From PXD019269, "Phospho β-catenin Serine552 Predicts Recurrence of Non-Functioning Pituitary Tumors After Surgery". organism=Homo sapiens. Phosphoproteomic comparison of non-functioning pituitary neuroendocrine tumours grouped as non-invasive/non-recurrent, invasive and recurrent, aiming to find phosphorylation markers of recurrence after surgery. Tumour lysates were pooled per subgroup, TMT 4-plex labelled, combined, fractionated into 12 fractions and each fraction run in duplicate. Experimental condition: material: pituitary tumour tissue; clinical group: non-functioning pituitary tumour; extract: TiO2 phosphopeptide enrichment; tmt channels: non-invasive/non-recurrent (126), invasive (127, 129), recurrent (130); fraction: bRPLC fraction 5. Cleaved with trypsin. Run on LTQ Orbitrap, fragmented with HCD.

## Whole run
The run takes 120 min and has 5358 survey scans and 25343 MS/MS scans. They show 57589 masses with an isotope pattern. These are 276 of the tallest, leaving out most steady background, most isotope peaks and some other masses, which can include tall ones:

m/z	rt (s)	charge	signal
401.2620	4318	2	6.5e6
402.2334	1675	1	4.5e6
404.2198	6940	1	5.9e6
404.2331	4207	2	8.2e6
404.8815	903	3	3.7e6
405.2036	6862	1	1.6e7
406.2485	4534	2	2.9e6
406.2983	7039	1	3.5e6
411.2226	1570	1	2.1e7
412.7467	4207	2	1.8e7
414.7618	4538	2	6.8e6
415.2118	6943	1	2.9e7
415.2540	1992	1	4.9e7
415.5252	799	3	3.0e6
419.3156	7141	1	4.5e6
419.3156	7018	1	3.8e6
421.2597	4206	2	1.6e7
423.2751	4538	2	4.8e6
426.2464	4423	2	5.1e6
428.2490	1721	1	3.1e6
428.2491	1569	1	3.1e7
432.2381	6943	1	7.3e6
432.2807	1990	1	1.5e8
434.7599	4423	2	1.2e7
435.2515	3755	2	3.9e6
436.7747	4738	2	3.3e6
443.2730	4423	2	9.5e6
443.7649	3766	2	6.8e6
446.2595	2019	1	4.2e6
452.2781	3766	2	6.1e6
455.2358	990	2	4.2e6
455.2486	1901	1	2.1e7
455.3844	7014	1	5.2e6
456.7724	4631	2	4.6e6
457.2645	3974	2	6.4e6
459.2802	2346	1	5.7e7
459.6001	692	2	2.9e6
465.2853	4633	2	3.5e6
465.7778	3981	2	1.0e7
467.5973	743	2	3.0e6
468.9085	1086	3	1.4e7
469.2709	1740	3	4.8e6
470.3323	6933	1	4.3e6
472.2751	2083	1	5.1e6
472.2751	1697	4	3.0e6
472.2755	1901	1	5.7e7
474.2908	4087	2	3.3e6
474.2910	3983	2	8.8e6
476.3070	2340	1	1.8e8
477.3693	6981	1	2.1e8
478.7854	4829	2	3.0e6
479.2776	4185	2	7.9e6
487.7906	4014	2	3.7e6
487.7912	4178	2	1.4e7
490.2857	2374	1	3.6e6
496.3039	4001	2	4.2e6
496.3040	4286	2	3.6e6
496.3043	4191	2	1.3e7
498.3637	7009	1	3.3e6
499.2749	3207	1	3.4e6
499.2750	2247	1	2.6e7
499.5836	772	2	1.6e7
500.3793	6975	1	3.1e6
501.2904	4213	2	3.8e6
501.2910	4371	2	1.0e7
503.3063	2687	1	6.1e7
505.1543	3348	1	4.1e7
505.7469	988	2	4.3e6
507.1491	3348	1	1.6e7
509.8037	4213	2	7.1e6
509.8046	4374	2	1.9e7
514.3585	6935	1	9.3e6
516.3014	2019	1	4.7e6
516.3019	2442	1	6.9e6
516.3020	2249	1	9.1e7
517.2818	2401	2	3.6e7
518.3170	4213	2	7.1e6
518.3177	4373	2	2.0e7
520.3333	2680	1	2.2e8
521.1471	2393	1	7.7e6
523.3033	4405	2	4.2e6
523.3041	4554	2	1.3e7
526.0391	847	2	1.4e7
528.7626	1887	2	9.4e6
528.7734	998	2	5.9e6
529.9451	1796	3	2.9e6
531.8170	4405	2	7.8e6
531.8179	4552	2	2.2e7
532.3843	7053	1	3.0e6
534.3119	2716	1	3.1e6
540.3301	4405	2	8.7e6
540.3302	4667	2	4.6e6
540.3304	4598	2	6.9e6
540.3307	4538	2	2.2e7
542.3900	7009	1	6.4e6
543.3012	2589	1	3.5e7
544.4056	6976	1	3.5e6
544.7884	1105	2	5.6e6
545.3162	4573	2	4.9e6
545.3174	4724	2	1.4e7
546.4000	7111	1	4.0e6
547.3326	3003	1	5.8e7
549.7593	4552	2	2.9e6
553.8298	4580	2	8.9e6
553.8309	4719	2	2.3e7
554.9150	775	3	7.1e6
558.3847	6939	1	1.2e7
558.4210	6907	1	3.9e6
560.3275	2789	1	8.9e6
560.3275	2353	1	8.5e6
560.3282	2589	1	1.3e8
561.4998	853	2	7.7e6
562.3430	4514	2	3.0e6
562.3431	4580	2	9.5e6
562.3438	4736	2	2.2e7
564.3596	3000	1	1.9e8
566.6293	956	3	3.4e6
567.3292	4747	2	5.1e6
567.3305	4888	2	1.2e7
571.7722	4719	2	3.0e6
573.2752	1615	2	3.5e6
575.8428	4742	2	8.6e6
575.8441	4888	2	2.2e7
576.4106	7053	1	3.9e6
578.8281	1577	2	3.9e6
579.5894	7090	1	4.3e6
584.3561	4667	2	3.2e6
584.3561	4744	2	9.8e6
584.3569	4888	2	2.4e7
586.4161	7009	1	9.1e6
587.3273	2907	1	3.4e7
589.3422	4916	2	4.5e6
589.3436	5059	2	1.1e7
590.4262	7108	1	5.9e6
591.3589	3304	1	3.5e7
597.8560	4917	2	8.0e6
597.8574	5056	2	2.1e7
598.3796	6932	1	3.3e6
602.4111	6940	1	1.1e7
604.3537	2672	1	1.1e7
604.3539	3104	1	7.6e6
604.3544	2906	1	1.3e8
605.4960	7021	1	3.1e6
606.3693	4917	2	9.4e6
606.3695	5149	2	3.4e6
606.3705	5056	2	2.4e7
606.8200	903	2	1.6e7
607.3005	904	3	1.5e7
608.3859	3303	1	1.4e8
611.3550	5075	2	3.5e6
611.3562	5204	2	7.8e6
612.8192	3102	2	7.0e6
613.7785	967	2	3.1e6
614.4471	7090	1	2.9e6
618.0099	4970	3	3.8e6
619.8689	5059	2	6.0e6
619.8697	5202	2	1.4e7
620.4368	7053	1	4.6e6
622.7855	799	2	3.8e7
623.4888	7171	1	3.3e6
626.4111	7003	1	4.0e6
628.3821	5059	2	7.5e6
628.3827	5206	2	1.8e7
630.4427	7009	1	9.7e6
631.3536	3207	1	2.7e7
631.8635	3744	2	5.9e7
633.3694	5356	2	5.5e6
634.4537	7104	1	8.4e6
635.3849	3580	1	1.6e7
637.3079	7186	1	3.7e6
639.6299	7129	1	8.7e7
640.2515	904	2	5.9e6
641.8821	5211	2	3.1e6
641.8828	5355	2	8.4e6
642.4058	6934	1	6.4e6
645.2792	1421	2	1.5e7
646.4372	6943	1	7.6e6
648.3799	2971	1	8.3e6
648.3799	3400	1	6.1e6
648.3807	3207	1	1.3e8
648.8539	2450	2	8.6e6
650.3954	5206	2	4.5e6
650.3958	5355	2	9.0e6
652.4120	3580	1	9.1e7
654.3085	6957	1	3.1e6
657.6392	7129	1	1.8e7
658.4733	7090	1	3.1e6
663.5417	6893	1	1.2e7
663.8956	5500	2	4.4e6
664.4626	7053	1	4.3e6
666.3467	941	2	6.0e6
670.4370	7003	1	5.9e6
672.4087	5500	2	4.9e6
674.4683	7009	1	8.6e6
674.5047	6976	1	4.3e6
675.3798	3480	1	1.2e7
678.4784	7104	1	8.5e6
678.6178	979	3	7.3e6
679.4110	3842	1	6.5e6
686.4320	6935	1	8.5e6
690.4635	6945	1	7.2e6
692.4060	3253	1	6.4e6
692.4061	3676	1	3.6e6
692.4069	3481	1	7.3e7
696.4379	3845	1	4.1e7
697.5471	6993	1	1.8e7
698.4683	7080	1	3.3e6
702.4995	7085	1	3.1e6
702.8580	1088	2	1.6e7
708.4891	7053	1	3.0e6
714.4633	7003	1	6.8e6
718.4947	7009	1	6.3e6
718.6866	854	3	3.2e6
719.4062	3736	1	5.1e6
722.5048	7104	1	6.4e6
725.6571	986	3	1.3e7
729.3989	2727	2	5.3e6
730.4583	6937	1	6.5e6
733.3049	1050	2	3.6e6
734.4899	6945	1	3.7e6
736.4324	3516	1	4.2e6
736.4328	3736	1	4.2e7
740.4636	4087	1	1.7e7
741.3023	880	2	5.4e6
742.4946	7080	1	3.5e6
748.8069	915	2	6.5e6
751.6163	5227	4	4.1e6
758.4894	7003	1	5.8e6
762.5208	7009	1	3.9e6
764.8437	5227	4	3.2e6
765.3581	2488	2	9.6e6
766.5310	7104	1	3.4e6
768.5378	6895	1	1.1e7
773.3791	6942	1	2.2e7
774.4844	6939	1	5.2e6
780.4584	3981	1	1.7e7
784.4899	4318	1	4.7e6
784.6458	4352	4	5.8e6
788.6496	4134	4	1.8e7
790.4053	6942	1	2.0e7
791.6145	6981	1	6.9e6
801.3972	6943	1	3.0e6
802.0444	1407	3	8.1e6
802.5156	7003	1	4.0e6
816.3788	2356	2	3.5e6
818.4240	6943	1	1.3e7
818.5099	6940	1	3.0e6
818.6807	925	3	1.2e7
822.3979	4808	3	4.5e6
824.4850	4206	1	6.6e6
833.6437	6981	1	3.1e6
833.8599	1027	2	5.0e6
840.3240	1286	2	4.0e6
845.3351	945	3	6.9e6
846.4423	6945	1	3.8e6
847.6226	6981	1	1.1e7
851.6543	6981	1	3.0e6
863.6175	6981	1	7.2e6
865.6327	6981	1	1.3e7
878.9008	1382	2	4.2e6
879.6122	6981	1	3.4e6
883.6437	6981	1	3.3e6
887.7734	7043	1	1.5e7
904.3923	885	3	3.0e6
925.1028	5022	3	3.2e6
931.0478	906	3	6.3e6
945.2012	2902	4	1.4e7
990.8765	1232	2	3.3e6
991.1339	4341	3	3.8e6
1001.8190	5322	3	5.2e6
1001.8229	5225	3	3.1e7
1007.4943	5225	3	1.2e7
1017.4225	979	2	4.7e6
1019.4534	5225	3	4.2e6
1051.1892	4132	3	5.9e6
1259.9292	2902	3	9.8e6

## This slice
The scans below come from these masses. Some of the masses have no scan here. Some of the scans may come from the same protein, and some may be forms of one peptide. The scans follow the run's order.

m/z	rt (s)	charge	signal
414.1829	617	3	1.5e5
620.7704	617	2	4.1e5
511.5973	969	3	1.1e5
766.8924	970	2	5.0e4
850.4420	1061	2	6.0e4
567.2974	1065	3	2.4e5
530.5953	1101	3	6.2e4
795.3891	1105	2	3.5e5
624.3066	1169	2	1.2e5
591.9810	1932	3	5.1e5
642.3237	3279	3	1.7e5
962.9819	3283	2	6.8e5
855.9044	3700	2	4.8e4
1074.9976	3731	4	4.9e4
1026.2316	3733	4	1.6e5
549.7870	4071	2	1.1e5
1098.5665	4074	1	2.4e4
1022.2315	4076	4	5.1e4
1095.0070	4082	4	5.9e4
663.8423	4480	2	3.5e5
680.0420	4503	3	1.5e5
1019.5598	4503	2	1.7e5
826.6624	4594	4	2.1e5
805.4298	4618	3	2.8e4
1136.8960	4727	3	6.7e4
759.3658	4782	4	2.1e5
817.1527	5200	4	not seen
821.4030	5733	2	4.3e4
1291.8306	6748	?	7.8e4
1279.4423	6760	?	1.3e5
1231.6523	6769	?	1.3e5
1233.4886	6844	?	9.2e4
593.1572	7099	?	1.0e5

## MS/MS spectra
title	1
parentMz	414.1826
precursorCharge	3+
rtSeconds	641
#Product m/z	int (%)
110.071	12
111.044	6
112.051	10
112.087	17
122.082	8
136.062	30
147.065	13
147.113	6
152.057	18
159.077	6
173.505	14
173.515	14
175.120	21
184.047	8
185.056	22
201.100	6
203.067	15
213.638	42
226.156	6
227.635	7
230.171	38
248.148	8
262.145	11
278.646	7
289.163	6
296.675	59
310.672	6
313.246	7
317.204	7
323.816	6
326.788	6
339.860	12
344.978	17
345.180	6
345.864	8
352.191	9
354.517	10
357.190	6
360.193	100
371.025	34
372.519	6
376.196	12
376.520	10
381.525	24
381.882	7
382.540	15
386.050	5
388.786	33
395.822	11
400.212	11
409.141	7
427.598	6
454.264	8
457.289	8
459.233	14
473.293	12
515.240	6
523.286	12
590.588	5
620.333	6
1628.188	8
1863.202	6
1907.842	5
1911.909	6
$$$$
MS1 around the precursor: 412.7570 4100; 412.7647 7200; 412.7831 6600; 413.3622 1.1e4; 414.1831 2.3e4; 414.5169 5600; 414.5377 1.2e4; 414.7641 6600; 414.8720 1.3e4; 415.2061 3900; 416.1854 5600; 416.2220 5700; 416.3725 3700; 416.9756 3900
Top hit: (+229.16)-SHS(+79.97)PM(+15.99)SNR
P(correct): 0.90
From: Transformer-2 protein homolog alpha (TRA2A, Q13595)
Ion assignments:
m/z 175.120: y_1
m/z 289.163: y_2
m/z 376.196: y_3
m/z 317.204: b_1
m/z 454.264: b_2
m/z 227.635: b_2^2
m/z 459.233: y_4-CH4SO
m/z 523.286: b_3-H3PO4
m/z 262.145: b_3-H3PO4^2
m/z 620.333: b_4-H3PO4
m/z 310.672: b_4-H3PO4^2
m/z 381.525: precursor-H3PO4^3
m/z 110.071: immonium H
m/z 112.087: immonium R-NH3
m/z 230.171: whole tag

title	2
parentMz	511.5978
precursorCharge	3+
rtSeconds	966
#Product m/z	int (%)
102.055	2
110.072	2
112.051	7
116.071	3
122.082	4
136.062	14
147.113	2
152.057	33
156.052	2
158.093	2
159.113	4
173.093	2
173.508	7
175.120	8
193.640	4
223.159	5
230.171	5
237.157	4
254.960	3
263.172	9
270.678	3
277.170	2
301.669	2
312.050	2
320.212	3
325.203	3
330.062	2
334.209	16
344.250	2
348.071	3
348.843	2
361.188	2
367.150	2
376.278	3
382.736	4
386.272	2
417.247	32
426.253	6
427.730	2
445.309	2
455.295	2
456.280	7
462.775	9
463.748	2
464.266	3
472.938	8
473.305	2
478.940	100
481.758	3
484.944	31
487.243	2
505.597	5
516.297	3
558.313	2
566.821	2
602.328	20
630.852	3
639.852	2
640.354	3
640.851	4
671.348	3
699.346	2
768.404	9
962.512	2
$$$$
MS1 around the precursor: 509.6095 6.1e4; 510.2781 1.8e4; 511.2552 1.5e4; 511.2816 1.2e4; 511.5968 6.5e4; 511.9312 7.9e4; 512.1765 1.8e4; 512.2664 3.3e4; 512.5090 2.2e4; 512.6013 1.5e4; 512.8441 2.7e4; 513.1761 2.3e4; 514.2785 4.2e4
Top hit: (+229.16)-RSPPPS(+79.97)PTTQR
P(correct): 0.99
From: Dynamin-3 (DNM3, Q9UQ16)
Ion assignments:
m/z 175.120: y_1
m/z 602.328: y_5
m/z 301.669: y_5^2
m/z 386.272: b_1
m/z 193.640: b_1^2
m/z 473.305: b_2
m/z 237.157: b_2^2
m/z 334.209: b_4^2
m/z 382.736: b_5^2
m/z 158.093: y_1-NH3
m/z 671.348: y_6-H3PO4
m/z 768.404: y_7-H3PO4
m/z 962.512: y_9-H3PO4
m/z 481.758: y_9-H3PO4^2
m/z 455.295: b_2-H2O
m/z 456.280: b_2-NH3
m/z 277.170: b_3-NH3^2
m/z 325.203: b_4-H2O^2
m/z 417.247: b_6-H3PO4^2
m/z 516.297: b_8-H3PO4^2
m/z 566.821: b_9-H3PO4^2
m/z 630.852: b_10-H3PO4^2
m/z 445.309: a_2
m/z 478.940: precursor-H3PO4^3
m/z 505.597: precursor-H2O^3
m/z 230.171: whole tag

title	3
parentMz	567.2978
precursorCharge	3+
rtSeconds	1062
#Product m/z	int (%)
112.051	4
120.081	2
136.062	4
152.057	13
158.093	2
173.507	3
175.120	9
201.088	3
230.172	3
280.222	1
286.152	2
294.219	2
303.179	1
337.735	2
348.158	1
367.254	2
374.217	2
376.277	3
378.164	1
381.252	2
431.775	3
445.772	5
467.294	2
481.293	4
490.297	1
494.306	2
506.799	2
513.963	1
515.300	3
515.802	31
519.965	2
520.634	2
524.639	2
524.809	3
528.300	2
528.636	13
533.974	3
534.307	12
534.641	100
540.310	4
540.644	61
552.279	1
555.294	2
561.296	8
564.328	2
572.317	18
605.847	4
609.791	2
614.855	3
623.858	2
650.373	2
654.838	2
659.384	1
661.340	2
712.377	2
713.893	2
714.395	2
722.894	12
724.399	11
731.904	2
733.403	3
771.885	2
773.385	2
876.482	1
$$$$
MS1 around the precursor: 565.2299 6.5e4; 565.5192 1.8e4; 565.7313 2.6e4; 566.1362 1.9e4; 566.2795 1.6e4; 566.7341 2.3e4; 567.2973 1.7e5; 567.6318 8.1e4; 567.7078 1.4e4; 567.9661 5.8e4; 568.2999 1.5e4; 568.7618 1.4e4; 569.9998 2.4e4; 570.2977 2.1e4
Top hit: (+229.16)-K(+229.16)SSEAS(+79.97)PTAQR
P(correct): 0.99
From: BRCA1-associated protein (BRAP, Q7Z569)
Ion assignments:
m/z 175.120: y_1
m/z 303.179: y_2
m/z 374.217: y_3
m/z 572.317: y_5
m/z 294.219: b_1^2
m/z 337.735: b_2^2
m/z 381.252: b_3^2
m/z 445.772: b_4^2
m/z 481.293: b_5^2
m/z 158.093: y_1-NH3
m/z 286.152: y_2-NH3
m/z 555.294: y_5-NH3
m/z 712.377: y_7-H3PO4
m/z 515.802: b_6-H3PO4^2
m/z 564.328: b_7-H3PO4^2
m/z 614.855: b_8-H3PO4^2
m/z 654.838: b_8-H2O^2
m/z 650.373: b_9-H3PO4^2
m/z 534.641: precursor-H3PO4^3
m/z 561.296: precursor-H2O^3
m/z 201.088: internal-EA
m/z 230.172: whole tag

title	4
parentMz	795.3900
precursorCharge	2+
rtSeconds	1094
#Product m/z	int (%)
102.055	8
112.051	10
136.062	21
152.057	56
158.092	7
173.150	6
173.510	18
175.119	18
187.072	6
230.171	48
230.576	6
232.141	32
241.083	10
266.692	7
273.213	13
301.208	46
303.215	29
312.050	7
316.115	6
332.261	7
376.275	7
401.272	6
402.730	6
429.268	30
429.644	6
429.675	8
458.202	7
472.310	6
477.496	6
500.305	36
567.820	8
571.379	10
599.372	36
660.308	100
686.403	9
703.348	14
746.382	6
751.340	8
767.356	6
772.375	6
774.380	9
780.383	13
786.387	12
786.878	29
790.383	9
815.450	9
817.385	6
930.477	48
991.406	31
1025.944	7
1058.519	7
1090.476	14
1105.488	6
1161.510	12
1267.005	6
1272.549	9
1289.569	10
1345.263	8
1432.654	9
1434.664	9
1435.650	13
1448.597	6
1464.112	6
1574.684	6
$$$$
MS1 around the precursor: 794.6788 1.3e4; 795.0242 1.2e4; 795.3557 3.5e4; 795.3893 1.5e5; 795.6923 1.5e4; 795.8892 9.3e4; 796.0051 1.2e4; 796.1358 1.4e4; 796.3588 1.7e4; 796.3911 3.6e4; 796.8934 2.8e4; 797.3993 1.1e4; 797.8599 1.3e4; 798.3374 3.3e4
Top hit: (+229.16)-AQAVSEDAGGNEGR
P(correct): 0.99
From: Eukaryotic translation initiation factor 3 subunit B (EIF3B, P55884)
Ion assignments:
m/z 175.119: y_1
m/z 232.141: y_2
m/z 660.308: y_7
m/z 991.406: y_10
m/z 1090.476: y_11
m/z 1161.510: y_12
m/z 1289.569: y_13
m/z 301.208: b_1
m/z 429.268: b_2
m/z 500.305: b_3
m/z 599.372: b_4
m/z 686.403: b_5
m/z 815.450: b_6
m/z 930.477: b_7
m/z 158.092: y_1-NH3
m/z 458.202: y_4-NH3
m/z 1272.549: y_13-NH3
m/z 273.213: a_1
m/z 401.272: a_2
m/z 472.310: a_3
m/z 571.379: a_4
m/z 786.387: precursor-H2O^2
m/z 786.878: precursor-NH3^2
m/z 187.072: internal-DA
m/z 316.115: internal-EDA
m/z 102.055: immonium E
m/z 230.171: whole tag

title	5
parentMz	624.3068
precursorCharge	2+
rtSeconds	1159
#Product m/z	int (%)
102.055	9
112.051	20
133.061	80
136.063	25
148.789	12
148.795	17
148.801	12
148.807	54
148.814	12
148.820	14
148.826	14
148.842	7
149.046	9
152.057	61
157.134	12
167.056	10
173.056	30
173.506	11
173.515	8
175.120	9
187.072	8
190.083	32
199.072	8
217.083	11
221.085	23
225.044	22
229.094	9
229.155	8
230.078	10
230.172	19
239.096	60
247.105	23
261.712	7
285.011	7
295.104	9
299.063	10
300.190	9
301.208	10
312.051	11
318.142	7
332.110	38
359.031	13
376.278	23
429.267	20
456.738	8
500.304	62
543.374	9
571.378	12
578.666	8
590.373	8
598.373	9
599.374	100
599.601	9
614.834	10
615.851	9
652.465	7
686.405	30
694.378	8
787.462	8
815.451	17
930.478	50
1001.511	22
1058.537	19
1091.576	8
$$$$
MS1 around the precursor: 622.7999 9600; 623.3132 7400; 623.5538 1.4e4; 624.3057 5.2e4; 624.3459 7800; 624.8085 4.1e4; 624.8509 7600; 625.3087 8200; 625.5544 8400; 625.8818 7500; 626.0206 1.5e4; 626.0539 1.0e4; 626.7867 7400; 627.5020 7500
Relative to scan 4, the neutral mass is about 342.17 Da lighter. The peaks in common include scan 4's b_1, b_2, b_3, b_4, b_5, b_6 and b_7. Moved by the same mass: that scan's y_7 to 318.142 (y_4 here).
Top hit: (+229.16)-AQAVSEDAGGN
P(correct): 0.99
From: Eukaryotic translation initiation factor 3 subunit B (EIF3B, P55884)
Ion assignments:
m/z 133.061: y_1
m/z 190.083: y_2
m/z 247.105: y_3
m/z 318.142: y_4
m/z 301.208: b_1
m/z 429.267: b_2
m/z 500.304: b_3
m/z 599.374: b_4
m/z 686.405: b_5
m/z 815.451: b_6
m/z 930.478: b_7
m/z 1001.511: b_8
m/z 1058.537: b_9
m/z 173.056: y_2-NH3
m/z 229.094: y_3-H2O
m/z 230.078: y_3-NH3
m/z 571.378: a_4
m/z 187.072: internal-DA
m/z 199.072: internal-SE-H2O
m/z 217.083: internal-SE
m/z 332.110: internal-SED
m/z 102.055: immonium E
m/z 230.172: whole tag

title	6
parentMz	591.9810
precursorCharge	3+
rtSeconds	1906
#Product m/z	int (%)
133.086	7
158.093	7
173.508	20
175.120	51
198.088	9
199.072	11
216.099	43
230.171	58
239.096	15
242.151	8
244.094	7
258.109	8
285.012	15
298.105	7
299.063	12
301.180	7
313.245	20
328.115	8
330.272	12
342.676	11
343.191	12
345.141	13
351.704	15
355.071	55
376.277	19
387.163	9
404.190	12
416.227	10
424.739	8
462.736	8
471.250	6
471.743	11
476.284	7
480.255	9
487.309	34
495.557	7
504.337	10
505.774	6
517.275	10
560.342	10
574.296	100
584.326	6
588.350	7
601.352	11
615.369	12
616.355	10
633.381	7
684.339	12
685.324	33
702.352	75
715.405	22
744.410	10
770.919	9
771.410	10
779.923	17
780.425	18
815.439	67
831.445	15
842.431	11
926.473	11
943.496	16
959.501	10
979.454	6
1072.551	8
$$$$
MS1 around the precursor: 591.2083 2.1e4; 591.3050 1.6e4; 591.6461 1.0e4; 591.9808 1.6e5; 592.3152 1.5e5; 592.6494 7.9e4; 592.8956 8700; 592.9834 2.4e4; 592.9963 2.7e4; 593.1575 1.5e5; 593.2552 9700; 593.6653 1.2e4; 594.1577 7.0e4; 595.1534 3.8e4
Top hit: TNEK(+229.16)EQLQGLNDR
P(correct): 0.99
From: Alpha-internexin (INA, Q16352)
Ion assignments:
m/z 175.120: y_1
m/z 404.190: y_3
m/z 517.275: y_4
m/z 574.296: y_5
m/z 702.352: y_6
m/z 815.439: y_7
m/z 943.496: y_8
m/z 1072.551: y_9
m/z 715.405: y_10^2
m/z 779.923: y_11^2
m/z 216.099: b_2
m/z 345.141: b_3
m/z 351.704: b_4^2
m/z 831.445: b_5
m/z 416.227: b_5^2
m/z 959.501: b_6
m/z 480.255: b_6^2
m/z 158.093: y_1-NH3
m/z 387.163: y_3-NH3
m/z 684.339: y_6-H2O
m/z 685.324: y_6-NH3
m/z 342.676: y_6-H2O^2
m/z 926.473: y_8-NH3
m/z 770.919: y_11-H2O^2
m/z 771.410: y_11-NH3^2
m/z 198.088: b_2-H2O
m/z 199.072: b_2-NH3
m/z 328.115: b_3-NH3
m/z 343.191: b_4-NH3^2
m/z 471.250: b_6-H2O^2
m/z 471.743: b_6-NH3^2
m/z 242.151: internal-QL
m/z 244.094: internal-NE
m/z 258.109: internal-EQ
m/z 487.309: internal-EK(+229.16)
m/z 601.352: internal-NEK(+229.16)
m/z 615.369: internal-K(+229.16)EQ
m/z 616.355: internal-EK(+229.16)E
m/z 744.410: internal-EK(+229.16)EQ
m/z 230.171: whole tag
m/z 780.425: y_11^2 M+1

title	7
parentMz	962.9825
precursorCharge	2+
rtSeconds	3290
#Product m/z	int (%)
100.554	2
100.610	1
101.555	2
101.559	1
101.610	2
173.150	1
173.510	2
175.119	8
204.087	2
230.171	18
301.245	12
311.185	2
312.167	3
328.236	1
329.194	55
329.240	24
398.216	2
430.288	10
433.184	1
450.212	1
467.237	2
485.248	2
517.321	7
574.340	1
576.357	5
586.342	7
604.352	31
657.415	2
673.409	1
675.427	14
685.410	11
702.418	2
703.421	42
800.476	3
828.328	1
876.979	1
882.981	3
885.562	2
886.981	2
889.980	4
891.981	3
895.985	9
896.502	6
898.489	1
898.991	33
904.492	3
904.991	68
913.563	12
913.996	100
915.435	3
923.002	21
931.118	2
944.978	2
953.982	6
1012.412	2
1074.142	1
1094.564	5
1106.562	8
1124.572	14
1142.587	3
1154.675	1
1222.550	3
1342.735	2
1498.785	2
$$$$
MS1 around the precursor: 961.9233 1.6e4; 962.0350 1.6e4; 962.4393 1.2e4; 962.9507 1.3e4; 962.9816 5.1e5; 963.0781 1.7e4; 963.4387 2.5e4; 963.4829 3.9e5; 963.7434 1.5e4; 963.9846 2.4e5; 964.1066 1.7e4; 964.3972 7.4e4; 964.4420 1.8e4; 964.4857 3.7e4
Top hit: (+229.16)-VTSSVPLPSGSTSS(+79.97)PGR
P(correct): 0.98
From: Sorting nexin-17 (SNX17, Q15036)
Ion assignments:
m/z 175.119: y_1
m/z 329.194: y_3
m/z 828.328: y_8
m/z 1012.412: y_10
m/z 1222.550: y_12
m/z 329.240: b_1
m/z 430.288: b_2
m/z 517.321: b_3
m/z 604.352: b_4
m/z 703.421: b_5
m/z 800.476: b_6
m/z 913.563: b_7
m/z 1154.675: b_10
m/z 1342.735: b_12
m/z 311.185: y_3-H2O
m/z 312.167: y_3-NH3
m/z 398.216: y_4-H3PO4
m/z 485.248: y_5-H3PO4
m/z 1124.572: y_12-H3PO4
m/z 586.342: b_4-H2O
m/z 685.410: b_5-H2O
m/z 301.245: a_1
m/z 576.357: a_4
m/z 675.427: a_5
m/z 885.562: a_7
m/z 913.996: precursor-H3PO4^2
m/z 953.982: precursor-H2O^2
m/z 230.171: whole tag

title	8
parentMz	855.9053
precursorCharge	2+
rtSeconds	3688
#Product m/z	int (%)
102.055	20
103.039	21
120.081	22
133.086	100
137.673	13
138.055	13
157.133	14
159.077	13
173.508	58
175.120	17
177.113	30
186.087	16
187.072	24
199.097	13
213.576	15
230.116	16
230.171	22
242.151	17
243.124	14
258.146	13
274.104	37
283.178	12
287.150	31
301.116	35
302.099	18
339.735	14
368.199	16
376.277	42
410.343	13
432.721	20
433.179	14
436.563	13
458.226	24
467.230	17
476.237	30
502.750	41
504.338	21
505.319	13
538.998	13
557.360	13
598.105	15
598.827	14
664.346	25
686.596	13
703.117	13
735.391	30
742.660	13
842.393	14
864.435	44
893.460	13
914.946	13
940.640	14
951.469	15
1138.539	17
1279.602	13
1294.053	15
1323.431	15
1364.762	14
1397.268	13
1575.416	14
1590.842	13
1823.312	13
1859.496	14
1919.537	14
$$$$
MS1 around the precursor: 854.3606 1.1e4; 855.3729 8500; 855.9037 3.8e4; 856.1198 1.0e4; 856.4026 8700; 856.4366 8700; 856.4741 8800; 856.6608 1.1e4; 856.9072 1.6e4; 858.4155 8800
Top hit: (+229.16)-GTEFAESADAALQGD
P(correct): 0.75
From: Glycophorin-C (GYPC, P04921), if the peptide is right
Ion assignments:
m/z 664.346: b_4
m/z 735.391: b_5
m/z 864.435: b_6
m/z 951.469: b_7
m/z 1279.602: b_11
m/z 301.116: y_3-H2O
m/z 302.099: y_3-NH3
m/z 102.055: immonium E
m/z 120.081: immonium F
m/z 230.171: whole tag

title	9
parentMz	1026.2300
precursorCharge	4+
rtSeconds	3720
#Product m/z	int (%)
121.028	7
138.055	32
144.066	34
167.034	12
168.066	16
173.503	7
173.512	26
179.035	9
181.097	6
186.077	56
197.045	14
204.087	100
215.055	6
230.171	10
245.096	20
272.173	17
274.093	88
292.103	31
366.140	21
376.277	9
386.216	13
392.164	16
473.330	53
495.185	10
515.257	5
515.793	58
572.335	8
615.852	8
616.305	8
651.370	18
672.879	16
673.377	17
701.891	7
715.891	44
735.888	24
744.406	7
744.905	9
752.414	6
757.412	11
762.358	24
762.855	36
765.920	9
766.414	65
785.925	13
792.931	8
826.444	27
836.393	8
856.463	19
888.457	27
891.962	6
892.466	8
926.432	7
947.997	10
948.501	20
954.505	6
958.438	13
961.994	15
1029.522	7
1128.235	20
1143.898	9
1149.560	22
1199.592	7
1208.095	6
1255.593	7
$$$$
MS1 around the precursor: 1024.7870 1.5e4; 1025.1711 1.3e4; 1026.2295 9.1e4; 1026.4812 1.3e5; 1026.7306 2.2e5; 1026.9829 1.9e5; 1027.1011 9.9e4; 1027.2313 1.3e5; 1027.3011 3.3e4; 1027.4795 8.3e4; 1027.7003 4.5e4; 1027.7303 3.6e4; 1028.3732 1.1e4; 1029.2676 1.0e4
Top hit: none found

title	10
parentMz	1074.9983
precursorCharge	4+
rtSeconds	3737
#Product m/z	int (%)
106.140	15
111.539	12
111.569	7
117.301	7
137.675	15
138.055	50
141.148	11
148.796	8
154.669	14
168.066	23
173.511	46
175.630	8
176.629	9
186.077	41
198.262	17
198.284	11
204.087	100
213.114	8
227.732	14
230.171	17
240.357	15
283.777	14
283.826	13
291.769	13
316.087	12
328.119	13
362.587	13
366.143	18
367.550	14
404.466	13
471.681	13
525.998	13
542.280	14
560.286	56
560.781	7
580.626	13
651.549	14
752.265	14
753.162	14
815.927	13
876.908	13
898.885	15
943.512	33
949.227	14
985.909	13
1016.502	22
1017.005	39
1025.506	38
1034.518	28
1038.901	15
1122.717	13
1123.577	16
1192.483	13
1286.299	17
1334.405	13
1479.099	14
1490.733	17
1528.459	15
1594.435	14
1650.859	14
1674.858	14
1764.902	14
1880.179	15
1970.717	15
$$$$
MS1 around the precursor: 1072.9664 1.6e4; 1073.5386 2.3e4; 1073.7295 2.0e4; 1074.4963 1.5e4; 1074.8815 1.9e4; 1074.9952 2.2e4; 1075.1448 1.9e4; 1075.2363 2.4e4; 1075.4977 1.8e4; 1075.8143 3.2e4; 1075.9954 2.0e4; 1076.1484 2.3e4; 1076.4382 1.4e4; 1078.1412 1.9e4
Top hit: (+229.16)-VGPDTERIYDDDFFQNLDGVANALDNVDARMYM(+15.99)DR picked at isotope +1
P(correct): 0.25
Close rivals: (+229.16)-VGPDTERIYDDDFFQNLDGVANALDNVDARM(+15.99)YMDR picked at isotope +1, 0.15; (+229.16)-VGPDTERIYDDDFFQNLDGVANALDN(+0.98)VDARM(+15.99)YMDR, 0.05; (+229.16)-VGPDTERIYDDDFFQN(+0.98)LDGVANALDNVDARM(+15.99)YMDR, 0.05
From: Ubiquitin-like modifier-activating enzyme 1 (UBA1, P22314), if the peptide is right
Ion assignments under the best match:
m/z 366.143: y_5^2
m/z 1490.733: b_11
m/z 876.908: b_13^2
m/z 230.171: whole tag

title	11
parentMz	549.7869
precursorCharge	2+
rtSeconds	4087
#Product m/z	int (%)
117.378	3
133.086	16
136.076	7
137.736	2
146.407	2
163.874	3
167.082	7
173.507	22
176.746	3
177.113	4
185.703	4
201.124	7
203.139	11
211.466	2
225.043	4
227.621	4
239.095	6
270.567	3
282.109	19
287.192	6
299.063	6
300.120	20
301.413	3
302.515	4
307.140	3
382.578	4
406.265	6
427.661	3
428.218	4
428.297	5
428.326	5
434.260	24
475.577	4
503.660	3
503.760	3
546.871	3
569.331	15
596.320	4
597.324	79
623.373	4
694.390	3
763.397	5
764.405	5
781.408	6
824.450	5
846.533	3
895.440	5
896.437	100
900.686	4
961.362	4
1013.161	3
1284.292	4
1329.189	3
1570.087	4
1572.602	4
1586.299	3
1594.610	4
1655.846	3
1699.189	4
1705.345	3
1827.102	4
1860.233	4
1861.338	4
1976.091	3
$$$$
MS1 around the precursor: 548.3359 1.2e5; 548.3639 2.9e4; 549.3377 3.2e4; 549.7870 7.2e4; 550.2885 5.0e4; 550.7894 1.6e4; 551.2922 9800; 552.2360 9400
Top hit: (+229.16)-GFYPSDIA
P(correct): 0.98
From: Immunoglobulin gamma-1 heavy chain (P0DOX5) (or a close relative)
Ion assignments:
m/z 203.139: y_2
m/z 287.192: b_1
m/z 434.260: b_2
m/z 597.324: b_3
m/z 781.408: b_5
m/z 896.437: b_6
m/z 763.397: b_5-H2O
m/z 406.265: a_2
m/z 569.331: a_3
m/z 282.109: internal-PSD-H2O
m/z 300.120: internal-PSD
m/z 136.076: immonium Y

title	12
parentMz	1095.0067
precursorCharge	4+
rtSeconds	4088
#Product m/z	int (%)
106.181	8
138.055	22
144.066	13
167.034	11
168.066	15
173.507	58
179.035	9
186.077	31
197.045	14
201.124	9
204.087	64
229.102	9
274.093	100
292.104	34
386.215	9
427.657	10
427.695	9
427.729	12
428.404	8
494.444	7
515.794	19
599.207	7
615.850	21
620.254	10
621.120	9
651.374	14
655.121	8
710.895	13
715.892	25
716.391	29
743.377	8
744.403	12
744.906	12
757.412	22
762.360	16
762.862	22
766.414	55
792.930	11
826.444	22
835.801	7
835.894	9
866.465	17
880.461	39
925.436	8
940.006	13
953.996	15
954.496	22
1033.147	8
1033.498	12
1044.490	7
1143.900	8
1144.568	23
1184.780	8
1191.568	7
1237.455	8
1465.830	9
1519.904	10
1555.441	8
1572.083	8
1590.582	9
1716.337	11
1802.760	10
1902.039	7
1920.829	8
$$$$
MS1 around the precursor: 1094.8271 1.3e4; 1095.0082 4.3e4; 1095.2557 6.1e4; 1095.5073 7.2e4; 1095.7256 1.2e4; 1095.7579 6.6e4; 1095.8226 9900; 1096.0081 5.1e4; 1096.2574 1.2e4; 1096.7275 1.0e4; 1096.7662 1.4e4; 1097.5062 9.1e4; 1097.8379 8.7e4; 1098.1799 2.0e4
Top hit: unknown

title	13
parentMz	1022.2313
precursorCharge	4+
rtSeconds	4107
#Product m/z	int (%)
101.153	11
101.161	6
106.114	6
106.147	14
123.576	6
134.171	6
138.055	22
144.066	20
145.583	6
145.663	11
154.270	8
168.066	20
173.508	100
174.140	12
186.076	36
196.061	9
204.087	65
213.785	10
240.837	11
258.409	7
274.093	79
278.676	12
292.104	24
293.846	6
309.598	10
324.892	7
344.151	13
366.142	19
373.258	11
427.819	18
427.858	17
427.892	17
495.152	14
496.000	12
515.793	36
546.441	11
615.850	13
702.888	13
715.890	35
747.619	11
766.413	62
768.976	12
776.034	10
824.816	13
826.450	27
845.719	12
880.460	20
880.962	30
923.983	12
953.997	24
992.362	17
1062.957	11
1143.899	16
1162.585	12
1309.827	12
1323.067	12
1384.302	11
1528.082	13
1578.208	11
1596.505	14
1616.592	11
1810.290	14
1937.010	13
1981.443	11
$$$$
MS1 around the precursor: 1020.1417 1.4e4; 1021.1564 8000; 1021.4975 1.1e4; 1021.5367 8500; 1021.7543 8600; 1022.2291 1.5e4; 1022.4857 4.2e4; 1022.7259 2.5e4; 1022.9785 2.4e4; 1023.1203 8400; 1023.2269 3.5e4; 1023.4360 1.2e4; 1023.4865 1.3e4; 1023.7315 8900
Top hit: none found

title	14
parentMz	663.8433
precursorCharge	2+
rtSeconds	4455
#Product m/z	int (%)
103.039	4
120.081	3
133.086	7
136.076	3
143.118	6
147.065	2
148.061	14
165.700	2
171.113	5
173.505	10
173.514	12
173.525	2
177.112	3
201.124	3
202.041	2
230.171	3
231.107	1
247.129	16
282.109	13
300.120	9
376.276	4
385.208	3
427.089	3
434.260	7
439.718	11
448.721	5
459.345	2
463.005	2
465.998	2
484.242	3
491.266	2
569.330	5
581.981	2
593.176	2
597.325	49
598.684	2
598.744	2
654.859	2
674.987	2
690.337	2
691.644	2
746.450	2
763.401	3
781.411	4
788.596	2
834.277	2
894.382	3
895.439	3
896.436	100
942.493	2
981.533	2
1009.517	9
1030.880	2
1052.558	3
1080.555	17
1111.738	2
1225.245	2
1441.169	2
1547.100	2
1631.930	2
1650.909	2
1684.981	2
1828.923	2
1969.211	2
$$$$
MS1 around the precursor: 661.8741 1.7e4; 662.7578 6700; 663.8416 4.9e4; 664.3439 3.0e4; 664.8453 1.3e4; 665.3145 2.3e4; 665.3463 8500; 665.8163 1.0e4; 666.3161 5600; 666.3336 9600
Against scan 11, the neutral mass is about 228.11 Da heavier. Recurring here: that scan's b_2, b_3, b_5 and b_6.
Top hit: (+229.16)-GFYPSDIAVE
P(correct): 0.99
From: Immunoglobulin gamma-1 heavy chain (P0DOX5) (or a close relative)
Ion assignments:
m/z 148.061: y_1
m/z 247.129: y_2
m/z 434.260: b_2
m/z 597.325: b_3
m/z 781.411: b_5
m/z 896.436: b_6
m/z 1009.517: b_7
m/z 1080.555: b_8
m/z 763.401: b_5-H2O
m/z 569.330: a_3
m/z 1052.558: a_8
m/z 143.118: internal-AV-CO
m/z 171.113: internal-AV
m/z 282.109: internal-PSD-H2O
m/z 300.120: internal-PSD
m/z 484.242: internal-PSDIA
m/z 120.081: immonium F
m/z 136.076: immonium Y
m/z 230.171: whole tag

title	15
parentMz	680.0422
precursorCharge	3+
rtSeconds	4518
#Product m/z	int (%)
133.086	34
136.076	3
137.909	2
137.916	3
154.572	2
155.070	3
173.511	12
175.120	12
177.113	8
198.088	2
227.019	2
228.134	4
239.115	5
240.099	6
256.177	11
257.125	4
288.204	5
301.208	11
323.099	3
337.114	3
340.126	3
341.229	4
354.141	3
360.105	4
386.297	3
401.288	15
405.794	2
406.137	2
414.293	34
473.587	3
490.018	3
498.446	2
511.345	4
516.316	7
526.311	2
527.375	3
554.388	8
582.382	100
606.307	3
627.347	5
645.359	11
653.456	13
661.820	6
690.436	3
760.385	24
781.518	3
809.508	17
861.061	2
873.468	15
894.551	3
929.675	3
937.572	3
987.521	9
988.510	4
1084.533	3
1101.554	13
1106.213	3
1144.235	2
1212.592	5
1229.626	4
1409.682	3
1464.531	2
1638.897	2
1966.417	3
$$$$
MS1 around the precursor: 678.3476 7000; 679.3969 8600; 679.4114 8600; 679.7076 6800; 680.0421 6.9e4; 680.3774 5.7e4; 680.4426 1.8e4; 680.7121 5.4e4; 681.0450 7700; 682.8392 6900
Top hit: (+229.16)-ALPAVQQNNLDEDLIR
P(correct): 0.99
From: Ubiquitin-like modifier-activating enzyme 1 (UBA1, P22314)
Ion assignments:
m/z 175.120: y_1
m/z 288.204: y_2
m/z 401.288: y_3
m/z 516.316: y_4
m/z 645.359: y_5
m/z 760.385: y_6
m/z 873.468: y_7
m/z 987.521: y_8
m/z 1101.554: y_9
m/z 1229.626: y_10
m/z 301.208: b_1
m/z 414.293: b_2
m/z 511.345: b_3
m/z 582.382: b_4
m/z 809.508: b_6
m/z 937.572: b_7
m/z 627.347: y_5-H2O
m/z 1084.533: y_9-NH3
m/z 1212.592: y_10-NH3
m/z 606.307: y_10-H2O^2
m/z 386.297: a_2
m/z 554.388: a_4
m/z 781.518: a_6
m/z 228.134: internal-VQ
m/z 257.125: internal-QQ
m/z 360.105: internal-DED

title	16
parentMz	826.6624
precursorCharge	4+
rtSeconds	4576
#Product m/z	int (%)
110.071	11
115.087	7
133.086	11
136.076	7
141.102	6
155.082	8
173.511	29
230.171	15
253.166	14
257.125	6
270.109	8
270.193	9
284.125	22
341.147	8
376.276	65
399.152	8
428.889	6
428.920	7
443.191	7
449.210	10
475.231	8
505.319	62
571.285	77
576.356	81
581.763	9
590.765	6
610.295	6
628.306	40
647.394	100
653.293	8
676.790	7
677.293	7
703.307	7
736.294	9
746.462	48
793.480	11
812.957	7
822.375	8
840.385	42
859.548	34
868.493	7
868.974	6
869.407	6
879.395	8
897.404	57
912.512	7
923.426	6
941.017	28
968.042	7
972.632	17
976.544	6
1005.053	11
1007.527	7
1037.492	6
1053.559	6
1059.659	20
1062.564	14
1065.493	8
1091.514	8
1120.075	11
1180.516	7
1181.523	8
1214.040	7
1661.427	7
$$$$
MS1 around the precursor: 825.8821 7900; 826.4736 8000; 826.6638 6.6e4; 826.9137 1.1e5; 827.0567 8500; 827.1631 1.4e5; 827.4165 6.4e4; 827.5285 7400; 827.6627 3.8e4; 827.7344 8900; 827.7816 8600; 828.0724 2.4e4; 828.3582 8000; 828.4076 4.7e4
Top hit: LREGDGPDGPADDGAGAQADLEHSLLVAAEK(+229.16)
P(correct): 0.99
From: Pro-opiomelanocortin (POMC, P01189)
Ion assignments:
m/z 376.276: y_1
m/z 505.319: y_2
m/z 253.166: y_2^2
m/z 576.356: y_3
m/z 647.394: y_4
m/z 746.462: y_5
m/z 859.548: y_6
m/z 972.632: y_7
m/z 1059.659: y_8
m/z 812.957: y_13^2
m/z 912.512: y_15^2
m/z 941.017: y_16^2
m/z 976.544: y_17^2
m/z 1005.053: y_18^2
m/z 1062.564: y_19^2
m/z 1120.075: y_20^2
m/z 270.193: b_2
m/z 571.285: b_5
m/z 628.306: b_6
m/z 840.385: b_8
m/z 897.404: b_9
m/z 449.210: b_9^2
m/z 1065.493: b_11
m/z 1180.516: b_12
m/z 590.765: b_12^2
m/z 676.790: b_14^2
m/z 1053.559: y_19-H2O^2
m/z 610.295: b_6-H2O
m/z 822.375: b_8-H2O
m/z 879.395: b_9-H2O
m/z 581.763: b_12-H2O^2
m/z 703.307: b_15-H2O^2
m/z 1214.040: b_25-H2O^2
m/z 869.407: a_9
m/z 155.082: internal-GP
m/z 257.125: internal-GAQ
m/z 270.109: internal-DGP
m/z 284.125: internal-PAD
m/z 341.147: internal-DGPA
m/z 399.152: internal-PADD
m/z 110.071: immonium H
m/z 230.171: whole tag
m/z 677.293: b_14^2 M+1
m/z 1181.523: b_12 M+1

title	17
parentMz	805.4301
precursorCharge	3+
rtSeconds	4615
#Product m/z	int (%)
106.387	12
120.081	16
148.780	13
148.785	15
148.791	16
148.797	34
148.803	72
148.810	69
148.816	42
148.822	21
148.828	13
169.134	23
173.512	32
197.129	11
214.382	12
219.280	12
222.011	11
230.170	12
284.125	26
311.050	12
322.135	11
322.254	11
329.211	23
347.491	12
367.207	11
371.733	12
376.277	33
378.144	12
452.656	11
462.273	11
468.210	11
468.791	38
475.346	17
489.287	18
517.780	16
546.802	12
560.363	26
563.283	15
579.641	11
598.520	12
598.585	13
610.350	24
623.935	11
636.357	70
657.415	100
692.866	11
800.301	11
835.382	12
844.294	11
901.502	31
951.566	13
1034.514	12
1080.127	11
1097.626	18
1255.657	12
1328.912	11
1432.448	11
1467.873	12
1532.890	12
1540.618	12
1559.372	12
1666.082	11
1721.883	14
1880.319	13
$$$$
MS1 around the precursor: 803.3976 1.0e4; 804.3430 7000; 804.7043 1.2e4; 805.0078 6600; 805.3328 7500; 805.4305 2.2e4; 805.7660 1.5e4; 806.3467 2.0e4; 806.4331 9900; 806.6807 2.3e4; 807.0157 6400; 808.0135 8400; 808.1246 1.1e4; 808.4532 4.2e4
Top hit: (+229.16)-ASTFPPAPVPGEPVT(+79.97)PPSK(+229.16)
P(correct): 0.90
From: KICSTOR complex protein SZT2 (SZT2, Q5T011)
Ion assignments:
m/z 376.277: y_1
m/z 560.363: y_3
m/z 657.415: y_4
m/z 329.211: y_4^2
m/z 517.780: y_7^2
m/z 489.287: b_3
m/z 636.357: b_4
m/z 901.502: b_7
m/z 1097.626: b_9
m/z 468.791: y_7-H3PO4^2
m/z 610.350: y_10-H3PO4^2
m/z 284.125: internal-PGE
m/z 378.144: internal-PVT(+79.97)
m/z 462.273: internal-PPAPV
m/z 120.081: immonium F
m/z 230.170: whole tag

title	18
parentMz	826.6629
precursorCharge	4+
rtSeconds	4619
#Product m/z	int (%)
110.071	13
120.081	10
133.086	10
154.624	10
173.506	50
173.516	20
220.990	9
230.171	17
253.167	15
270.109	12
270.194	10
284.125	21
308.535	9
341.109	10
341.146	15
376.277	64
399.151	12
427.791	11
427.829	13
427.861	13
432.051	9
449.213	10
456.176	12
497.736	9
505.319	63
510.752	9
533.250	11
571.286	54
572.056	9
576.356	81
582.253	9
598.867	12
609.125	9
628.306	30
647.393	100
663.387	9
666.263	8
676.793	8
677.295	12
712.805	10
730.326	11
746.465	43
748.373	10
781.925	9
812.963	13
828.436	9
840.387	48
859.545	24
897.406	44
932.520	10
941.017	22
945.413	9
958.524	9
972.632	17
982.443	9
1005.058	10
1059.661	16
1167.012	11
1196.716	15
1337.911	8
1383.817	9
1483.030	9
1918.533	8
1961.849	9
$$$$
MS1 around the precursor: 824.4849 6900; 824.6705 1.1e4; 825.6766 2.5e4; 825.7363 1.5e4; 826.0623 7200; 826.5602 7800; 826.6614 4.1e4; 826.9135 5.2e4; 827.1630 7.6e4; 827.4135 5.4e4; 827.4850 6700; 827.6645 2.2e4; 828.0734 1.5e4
The same precursor as scan 16. Shared peaks include scan 16's y_4, y_5, y_6, y_7, y_8, y_13^2, y_16^2 and y_18^2.
Top hit: LREGDGPDGPADDGAGAQADLEHSLLVAAEK(+229.16)
P(correct): 0.99
From: Pro-opiomelanocortin (POMC, P01189)
Ion assignments:
m/z 376.277: y_1
m/z 505.319: y_2
m/z 253.167: y_2^2
m/z 576.356: y_3
m/z 647.393: y_4
m/z 746.465: y_5
m/z 859.545: y_6
m/z 972.632: y_7
m/z 1059.661: y_8
m/z 1196.716: y_9
m/z 598.867: y_9^2
m/z 663.387: y_10^2
m/z 812.963: y_13^2
m/z 941.017: y_16^2
m/z 1005.058: y_18^2
m/z 270.194: b_2
m/z 571.286: b_5
m/z 628.306: b_6
m/z 840.387: b_8
m/z 897.406: b_9
m/z 449.213: b_9^2
m/z 497.736: b_10^2
m/z 533.250: b_11^2
m/z 676.793: b_14^2
m/z 932.520: y_16-NH3^2
m/z 582.253: b_12-NH3^2
m/z 1961.849: b_21-NH3
m/z 270.109: internal-DGP
m/z 284.125: internal-PAD
m/z 341.146: internal-DGPA
m/z 399.151: internal-PADD
m/z 456.176: internal-PADDG
m/z 110.071: immonium H
m/z 230.171: whole tag
m/z 677.295: b_14^2 M+1

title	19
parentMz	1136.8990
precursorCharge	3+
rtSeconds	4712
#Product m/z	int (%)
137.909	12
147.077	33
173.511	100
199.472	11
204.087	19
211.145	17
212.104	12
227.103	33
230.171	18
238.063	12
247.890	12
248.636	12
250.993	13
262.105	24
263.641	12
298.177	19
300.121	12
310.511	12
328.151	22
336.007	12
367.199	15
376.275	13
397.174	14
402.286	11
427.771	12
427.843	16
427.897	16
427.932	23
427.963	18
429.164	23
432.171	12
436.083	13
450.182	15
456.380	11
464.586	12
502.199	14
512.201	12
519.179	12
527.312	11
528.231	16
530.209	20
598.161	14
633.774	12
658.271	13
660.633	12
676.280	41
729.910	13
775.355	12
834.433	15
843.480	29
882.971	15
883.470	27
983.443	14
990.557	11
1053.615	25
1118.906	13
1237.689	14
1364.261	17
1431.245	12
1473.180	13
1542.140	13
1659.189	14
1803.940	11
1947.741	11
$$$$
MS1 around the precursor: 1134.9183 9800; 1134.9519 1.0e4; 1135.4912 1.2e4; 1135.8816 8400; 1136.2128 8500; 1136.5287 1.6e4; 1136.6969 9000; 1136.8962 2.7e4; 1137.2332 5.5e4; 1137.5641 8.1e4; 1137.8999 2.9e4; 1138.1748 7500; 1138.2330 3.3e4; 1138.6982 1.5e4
Top hit: SPSDVK(+229.16)PLPSPDTDVPLSSVEIENPETSDQ
P(correct): 0.90
From: Glycophorin-A (GYPA, P02724)
Ion assignments:
m/z 147.077: y_1
m/z 262.105: y_2
m/z 450.182: y_4
m/z 676.280: y_6
m/z 843.480: b_6
m/z 1053.615: b_8
m/z 527.312: b_8^2
m/z 882.971: b_15^2
m/z 432.171: y_4-H2O
m/z 658.271: y_6-H2O
m/z 298.177: internal-LPS
m/z 300.121: internal-PSD
m/z 328.151: internal-PET
m/z 397.174: internal-PSPD
m/z 429.164: internal-PDTD
m/z 528.231: internal-PDTDV
m/z 530.209: internal-PETSD
m/z 230.171: whole tag
m/z 883.470: b_15^2 M+1

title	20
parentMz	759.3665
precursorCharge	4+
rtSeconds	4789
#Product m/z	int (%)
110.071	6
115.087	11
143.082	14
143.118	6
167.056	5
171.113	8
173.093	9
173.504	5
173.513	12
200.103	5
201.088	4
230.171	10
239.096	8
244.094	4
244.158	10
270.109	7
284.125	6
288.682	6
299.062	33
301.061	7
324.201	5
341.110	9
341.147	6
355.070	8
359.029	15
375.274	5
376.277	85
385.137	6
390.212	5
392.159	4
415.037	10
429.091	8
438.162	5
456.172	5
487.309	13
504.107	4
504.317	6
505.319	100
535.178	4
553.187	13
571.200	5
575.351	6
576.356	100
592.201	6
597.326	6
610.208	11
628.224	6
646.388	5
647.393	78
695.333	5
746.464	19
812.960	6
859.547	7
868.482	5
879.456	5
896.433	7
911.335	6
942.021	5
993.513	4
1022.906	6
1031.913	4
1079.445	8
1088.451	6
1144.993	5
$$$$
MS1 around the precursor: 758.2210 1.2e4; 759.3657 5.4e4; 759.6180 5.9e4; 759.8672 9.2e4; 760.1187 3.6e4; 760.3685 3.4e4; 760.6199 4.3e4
Compared with scan 16, this peptide measures about 269.18 Da lighter. Shared peaks include that scan's y_1, y_2, y_3, y_4, y_5, y_6 and y_13^2. Moved by the same mass: scan 16's b_8 to 571.200 (b_6 here), b_9 to 628.224 (b_7 here), b_12 to 911.335 (b_10 here).
Top hit: EGDGPDGPADDGAGAQADLEHSLLVAAEK(+229.16)
P(correct): 0.90
From: Pro-opiomelanocortin (POMC, P01189)
Ion assignments:
m/z 376.277: y_1
m/z 505.319: y_2
m/z 576.356: y_3
m/z 288.682: y_3^2
m/z 647.393: y_4
m/z 324.201: y_4^2
m/z 746.464: y_5
m/z 859.547: y_6
m/z 812.960: y_13^2
m/z 456.172: b_5
m/z 571.200: b_6
m/z 628.224: b_7
m/z 911.335: b_10
m/z 1031.913: b_22^2
m/z 1088.451: b_23^2
m/z 1144.993: b_24^2
m/z 487.309: y_2-H2O
m/z 244.158: y_2-H2O^2
m/z 868.482: y_14-NH3^2
m/z 341.110: b_4-H2O
m/z 438.162: b_5-H2O
m/z 553.187: b_6-H2O
m/z 610.208: b_7-H2O
m/z 1022.906: b_22-H2O^2
m/z 1079.445: b_23-H2O^2
m/z 115.087: internal-AA-CO
m/z 143.082: internal-AA
m/z 143.118: internal-VA-CO
m/z 171.113: internal-VA
m/z 173.093: internal-AE-CO
m/z 200.103: internal-AQ
m/z 201.088: internal-AE
m/z 244.094: internal-DGA
m/z 270.109: internal-DGP
m/z 284.125: internal-PAD
m/z 341.147: internal-DGPA
m/z 385.137: internal-DGPD
m/z 110.071: immonium H
m/z 230.171: whole tag

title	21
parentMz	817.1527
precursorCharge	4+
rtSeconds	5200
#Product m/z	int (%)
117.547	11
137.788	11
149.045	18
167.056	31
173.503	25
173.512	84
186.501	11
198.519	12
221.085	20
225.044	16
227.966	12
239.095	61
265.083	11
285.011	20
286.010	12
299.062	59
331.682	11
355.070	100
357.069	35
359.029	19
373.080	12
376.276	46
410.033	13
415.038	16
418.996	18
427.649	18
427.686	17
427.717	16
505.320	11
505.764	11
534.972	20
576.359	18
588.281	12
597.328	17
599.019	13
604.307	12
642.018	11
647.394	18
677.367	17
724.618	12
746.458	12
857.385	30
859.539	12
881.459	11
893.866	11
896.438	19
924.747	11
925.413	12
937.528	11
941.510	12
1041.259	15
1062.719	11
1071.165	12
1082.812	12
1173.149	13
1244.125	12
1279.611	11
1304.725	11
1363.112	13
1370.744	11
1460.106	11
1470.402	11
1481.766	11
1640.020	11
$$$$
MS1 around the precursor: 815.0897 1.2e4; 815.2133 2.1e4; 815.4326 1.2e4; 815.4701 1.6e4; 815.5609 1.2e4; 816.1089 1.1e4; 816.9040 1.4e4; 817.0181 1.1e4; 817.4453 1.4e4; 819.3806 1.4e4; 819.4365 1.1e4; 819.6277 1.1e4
Top hit: (+229.16)-EGDGPDGPADDGAGAQ(+0.98)ADLEHSLLVAAEK(+229.16) picked at isotope +1
P(correct): 0.85
From: Pro-opiomelanocortin (POMC, P01189)
Ion assignments:
m/z 376.276: y_1
m/z 505.320: y_2
m/z 576.359: y_3
m/z 647.394: y_4
m/z 746.458: y_5
m/z 859.539: y_6
m/z 941.510: y_16^2
m/z 588.281: b_4
m/z 857.385: b_7

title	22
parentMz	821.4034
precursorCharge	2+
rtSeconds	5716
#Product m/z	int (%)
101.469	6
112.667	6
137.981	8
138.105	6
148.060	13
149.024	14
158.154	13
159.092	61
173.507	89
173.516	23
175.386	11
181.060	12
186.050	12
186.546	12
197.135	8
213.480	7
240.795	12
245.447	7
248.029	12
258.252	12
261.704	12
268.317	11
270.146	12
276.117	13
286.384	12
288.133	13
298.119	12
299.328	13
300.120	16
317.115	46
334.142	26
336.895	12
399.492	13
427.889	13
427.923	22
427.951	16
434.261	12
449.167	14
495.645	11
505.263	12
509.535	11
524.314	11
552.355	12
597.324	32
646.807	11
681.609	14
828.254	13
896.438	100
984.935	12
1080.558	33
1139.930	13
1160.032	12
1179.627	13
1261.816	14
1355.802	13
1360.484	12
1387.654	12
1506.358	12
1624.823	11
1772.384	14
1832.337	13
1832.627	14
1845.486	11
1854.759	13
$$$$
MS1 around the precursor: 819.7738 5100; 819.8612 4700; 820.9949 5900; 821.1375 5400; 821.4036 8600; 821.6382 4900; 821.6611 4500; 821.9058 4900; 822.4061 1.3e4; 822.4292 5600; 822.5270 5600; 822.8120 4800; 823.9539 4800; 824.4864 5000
Against scan 14, this peptide measures about 315.12 Da heavier. The peaks in common include scan 14's b_2, b_3, b_6, b_8 and y_1.
Top hit: (+229.16)-GFYPSDIAVEWE
P(correct): 0.99
From: Immunoglobulin gamma-1 heavy chain (P0DOX5) (or a close relative)
Ion assignments:
m/z 148.060: y_1
m/z 334.142: y_2
m/z 434.261: b_2
m/z 597.324: b_3
m/z 896.438: b_6
m/z 1080.558: b_8
m/z 1179.627: b_9
m/z 300.120: internal-PSD
m/z 159.092: immonium W

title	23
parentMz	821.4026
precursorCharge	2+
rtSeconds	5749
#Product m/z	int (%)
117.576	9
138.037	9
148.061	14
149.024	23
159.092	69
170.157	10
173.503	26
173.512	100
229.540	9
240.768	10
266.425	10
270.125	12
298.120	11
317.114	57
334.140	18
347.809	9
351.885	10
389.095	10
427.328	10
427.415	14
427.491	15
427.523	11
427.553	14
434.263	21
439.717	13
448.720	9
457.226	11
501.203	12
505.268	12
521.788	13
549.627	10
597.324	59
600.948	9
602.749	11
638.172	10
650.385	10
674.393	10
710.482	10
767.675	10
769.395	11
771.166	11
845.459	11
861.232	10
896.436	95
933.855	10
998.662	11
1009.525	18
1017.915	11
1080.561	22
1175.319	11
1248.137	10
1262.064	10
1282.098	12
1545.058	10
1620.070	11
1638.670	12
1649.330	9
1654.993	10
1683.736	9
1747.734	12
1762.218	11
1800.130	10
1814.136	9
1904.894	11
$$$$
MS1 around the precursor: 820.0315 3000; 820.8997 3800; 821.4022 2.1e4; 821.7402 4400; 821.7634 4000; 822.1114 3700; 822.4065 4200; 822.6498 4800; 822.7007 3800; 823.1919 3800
The same precursor as scan 22. Shared peaks include scan 22's b_2, b_3, b_6, b_8, y_1 and y_2.
Top hit: (+229.16)-GFYPSDIAVEWE
P(correct): 0.99
From: Immunoglobulin gamma-1 heavy chain (P0DOX5) (or a close relative)
Ion assignments:
m/z 148.061: y_1
m/z 334.140: y_2
m/z 434.263: b_2
m/z 597.324: b_3
m/z 896.436: b_6
m/z 1009.525: b_7
m/z 1080.561: b_8
m/z 159.092: immonium W

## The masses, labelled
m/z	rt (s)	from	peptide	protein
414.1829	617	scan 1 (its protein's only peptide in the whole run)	(+229.16)-SHS(+79.97)PM(+15.99)SNR	TRA2A (rests on one peptide)
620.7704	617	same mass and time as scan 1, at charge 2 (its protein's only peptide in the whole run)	(+229.16)-SHS(+79.97)PM(+15.99)SNR	TRA2A (rests on one peptide)
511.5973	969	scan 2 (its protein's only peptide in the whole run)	(+229.16)-RSPPPS(+79.97)PTTQR	DNM3 (rests on one peptide)
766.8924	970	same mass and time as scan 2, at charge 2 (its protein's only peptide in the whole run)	(+229.16)-RSPPPS(+79.97)PTTQR	DNM3 (rests on one peptide)
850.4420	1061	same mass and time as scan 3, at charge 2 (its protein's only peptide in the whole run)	(+229.16)-K(+229.16)SSEAS(+79.97)PTAQR	BRAP (rests on one peptide)
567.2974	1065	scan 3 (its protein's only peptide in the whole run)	(+229.16)-K(+229.16)SSEAS(+79.97)PTAQR	BRAP (rests on one peptide)
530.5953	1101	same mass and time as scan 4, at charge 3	(+229.16)-AQAVSEDAGGNEGR	EIF3B
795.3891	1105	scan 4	(+229.16)-AQAVSEDAGGNEGR	EIF3B
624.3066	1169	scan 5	(+229.16)-AQAVSEDAGGN	EIF3B
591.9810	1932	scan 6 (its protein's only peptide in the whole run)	TNEK(+229.16)EQLQGLNDR	INA (rests on one peptide)
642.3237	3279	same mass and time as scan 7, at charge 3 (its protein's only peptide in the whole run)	(+229.16)-VTSSVPLPSGSTSS(+79.97)PGR	SNX17 (rests on one peptide)
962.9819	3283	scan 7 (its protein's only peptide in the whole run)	(+229.16)-VTSSVPLPSGSTSS(+79.97)PGR	SNX17 (rests on one peptide)
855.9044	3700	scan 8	(+229.16)-GTEFAESADAALQGD (uncertain)	GYPC, if the peptide is right
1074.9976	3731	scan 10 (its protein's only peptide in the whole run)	(+229.16)-VGPDTERIYDDDFFQNLDGVANALDNVDARMYM(+15.99)DR picked at isotope +1 (only a guess)	UBA1, if the peptide is right (rests on one peptide)
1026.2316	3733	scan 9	no label	-
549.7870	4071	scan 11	(+229.16)-GFYPSDIA	Immunoglobulin gamma-1 heavy chain (P0DOX5) (or a close relative)
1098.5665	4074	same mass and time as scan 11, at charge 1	(+229.16)-GFYPSDIA	Immunoglobulin gamma-1 heavy chain (P0DOX5) (or a close relative)
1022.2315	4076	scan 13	no label	-
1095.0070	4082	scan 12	no label	-
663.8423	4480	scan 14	(+229.16)-GFYPSDIAVE	Immunoglobulin gamma-1 heavy chain (P0DOX5) (or a close relative)
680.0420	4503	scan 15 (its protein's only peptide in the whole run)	(+229.16)-ALPAVQQNNLDEDLIR	UBA1 (rests on one peptide)
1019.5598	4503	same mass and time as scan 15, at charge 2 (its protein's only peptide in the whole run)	(+229.16)-ALPAVQQNNLDEDLIR	UBA1 (rests on one peptide)
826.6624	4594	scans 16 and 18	LREGDGPDGPADDGAGAQADLEHSLLVAAEK(+229.16)	POMC
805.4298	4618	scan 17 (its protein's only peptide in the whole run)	(+229.16)-ASTFPPAPVPGEPVT(+79.97)PPSK(+229.16)	SZT2 (rests on one peptide)
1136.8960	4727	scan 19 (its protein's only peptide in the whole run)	SPSDVK(+229.16)PLPSPDTDVPLSSVEIENPETSDQ	GYPA (rests on one peptide)
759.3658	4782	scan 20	EGDGPDGPADDGAGAQADLEHSLLVAAEK(+229.16)	POMC
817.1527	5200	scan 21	(+229.16)-EGDGPDGPADDGAGAQ(+0.98)ADLEHSLLVAAEK(+229.16) picked at isotope +1	POMC
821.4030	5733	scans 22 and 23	(+229.16)-GFYPSDIAVEWE	Immunoglobulin gamma-1 heavy chain (P0DOX5) (or a close relative)
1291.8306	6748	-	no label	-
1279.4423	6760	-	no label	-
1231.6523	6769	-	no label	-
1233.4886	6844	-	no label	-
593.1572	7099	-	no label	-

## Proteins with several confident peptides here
- Scans 4 and 5: 2 peptides of Eukaryotic translation initiation factor 3 subunit B (EIF3B, P55884). These scans cover residues 121-134 of its 814 residues.
- Scans 11, 14, 22 and 23: 3 peptides of Immunoglobulin gamma-1 heavy chain (P0DOX5). These scans cover residues 373-384 of its 449 residues. Each could also come from a close relative.
- Scans 16, 18, 20 and 21: 2 peptides of Pro-opiomelanocortin (POMC, P01189). These scans cover residues 185-215 of its 267 residues.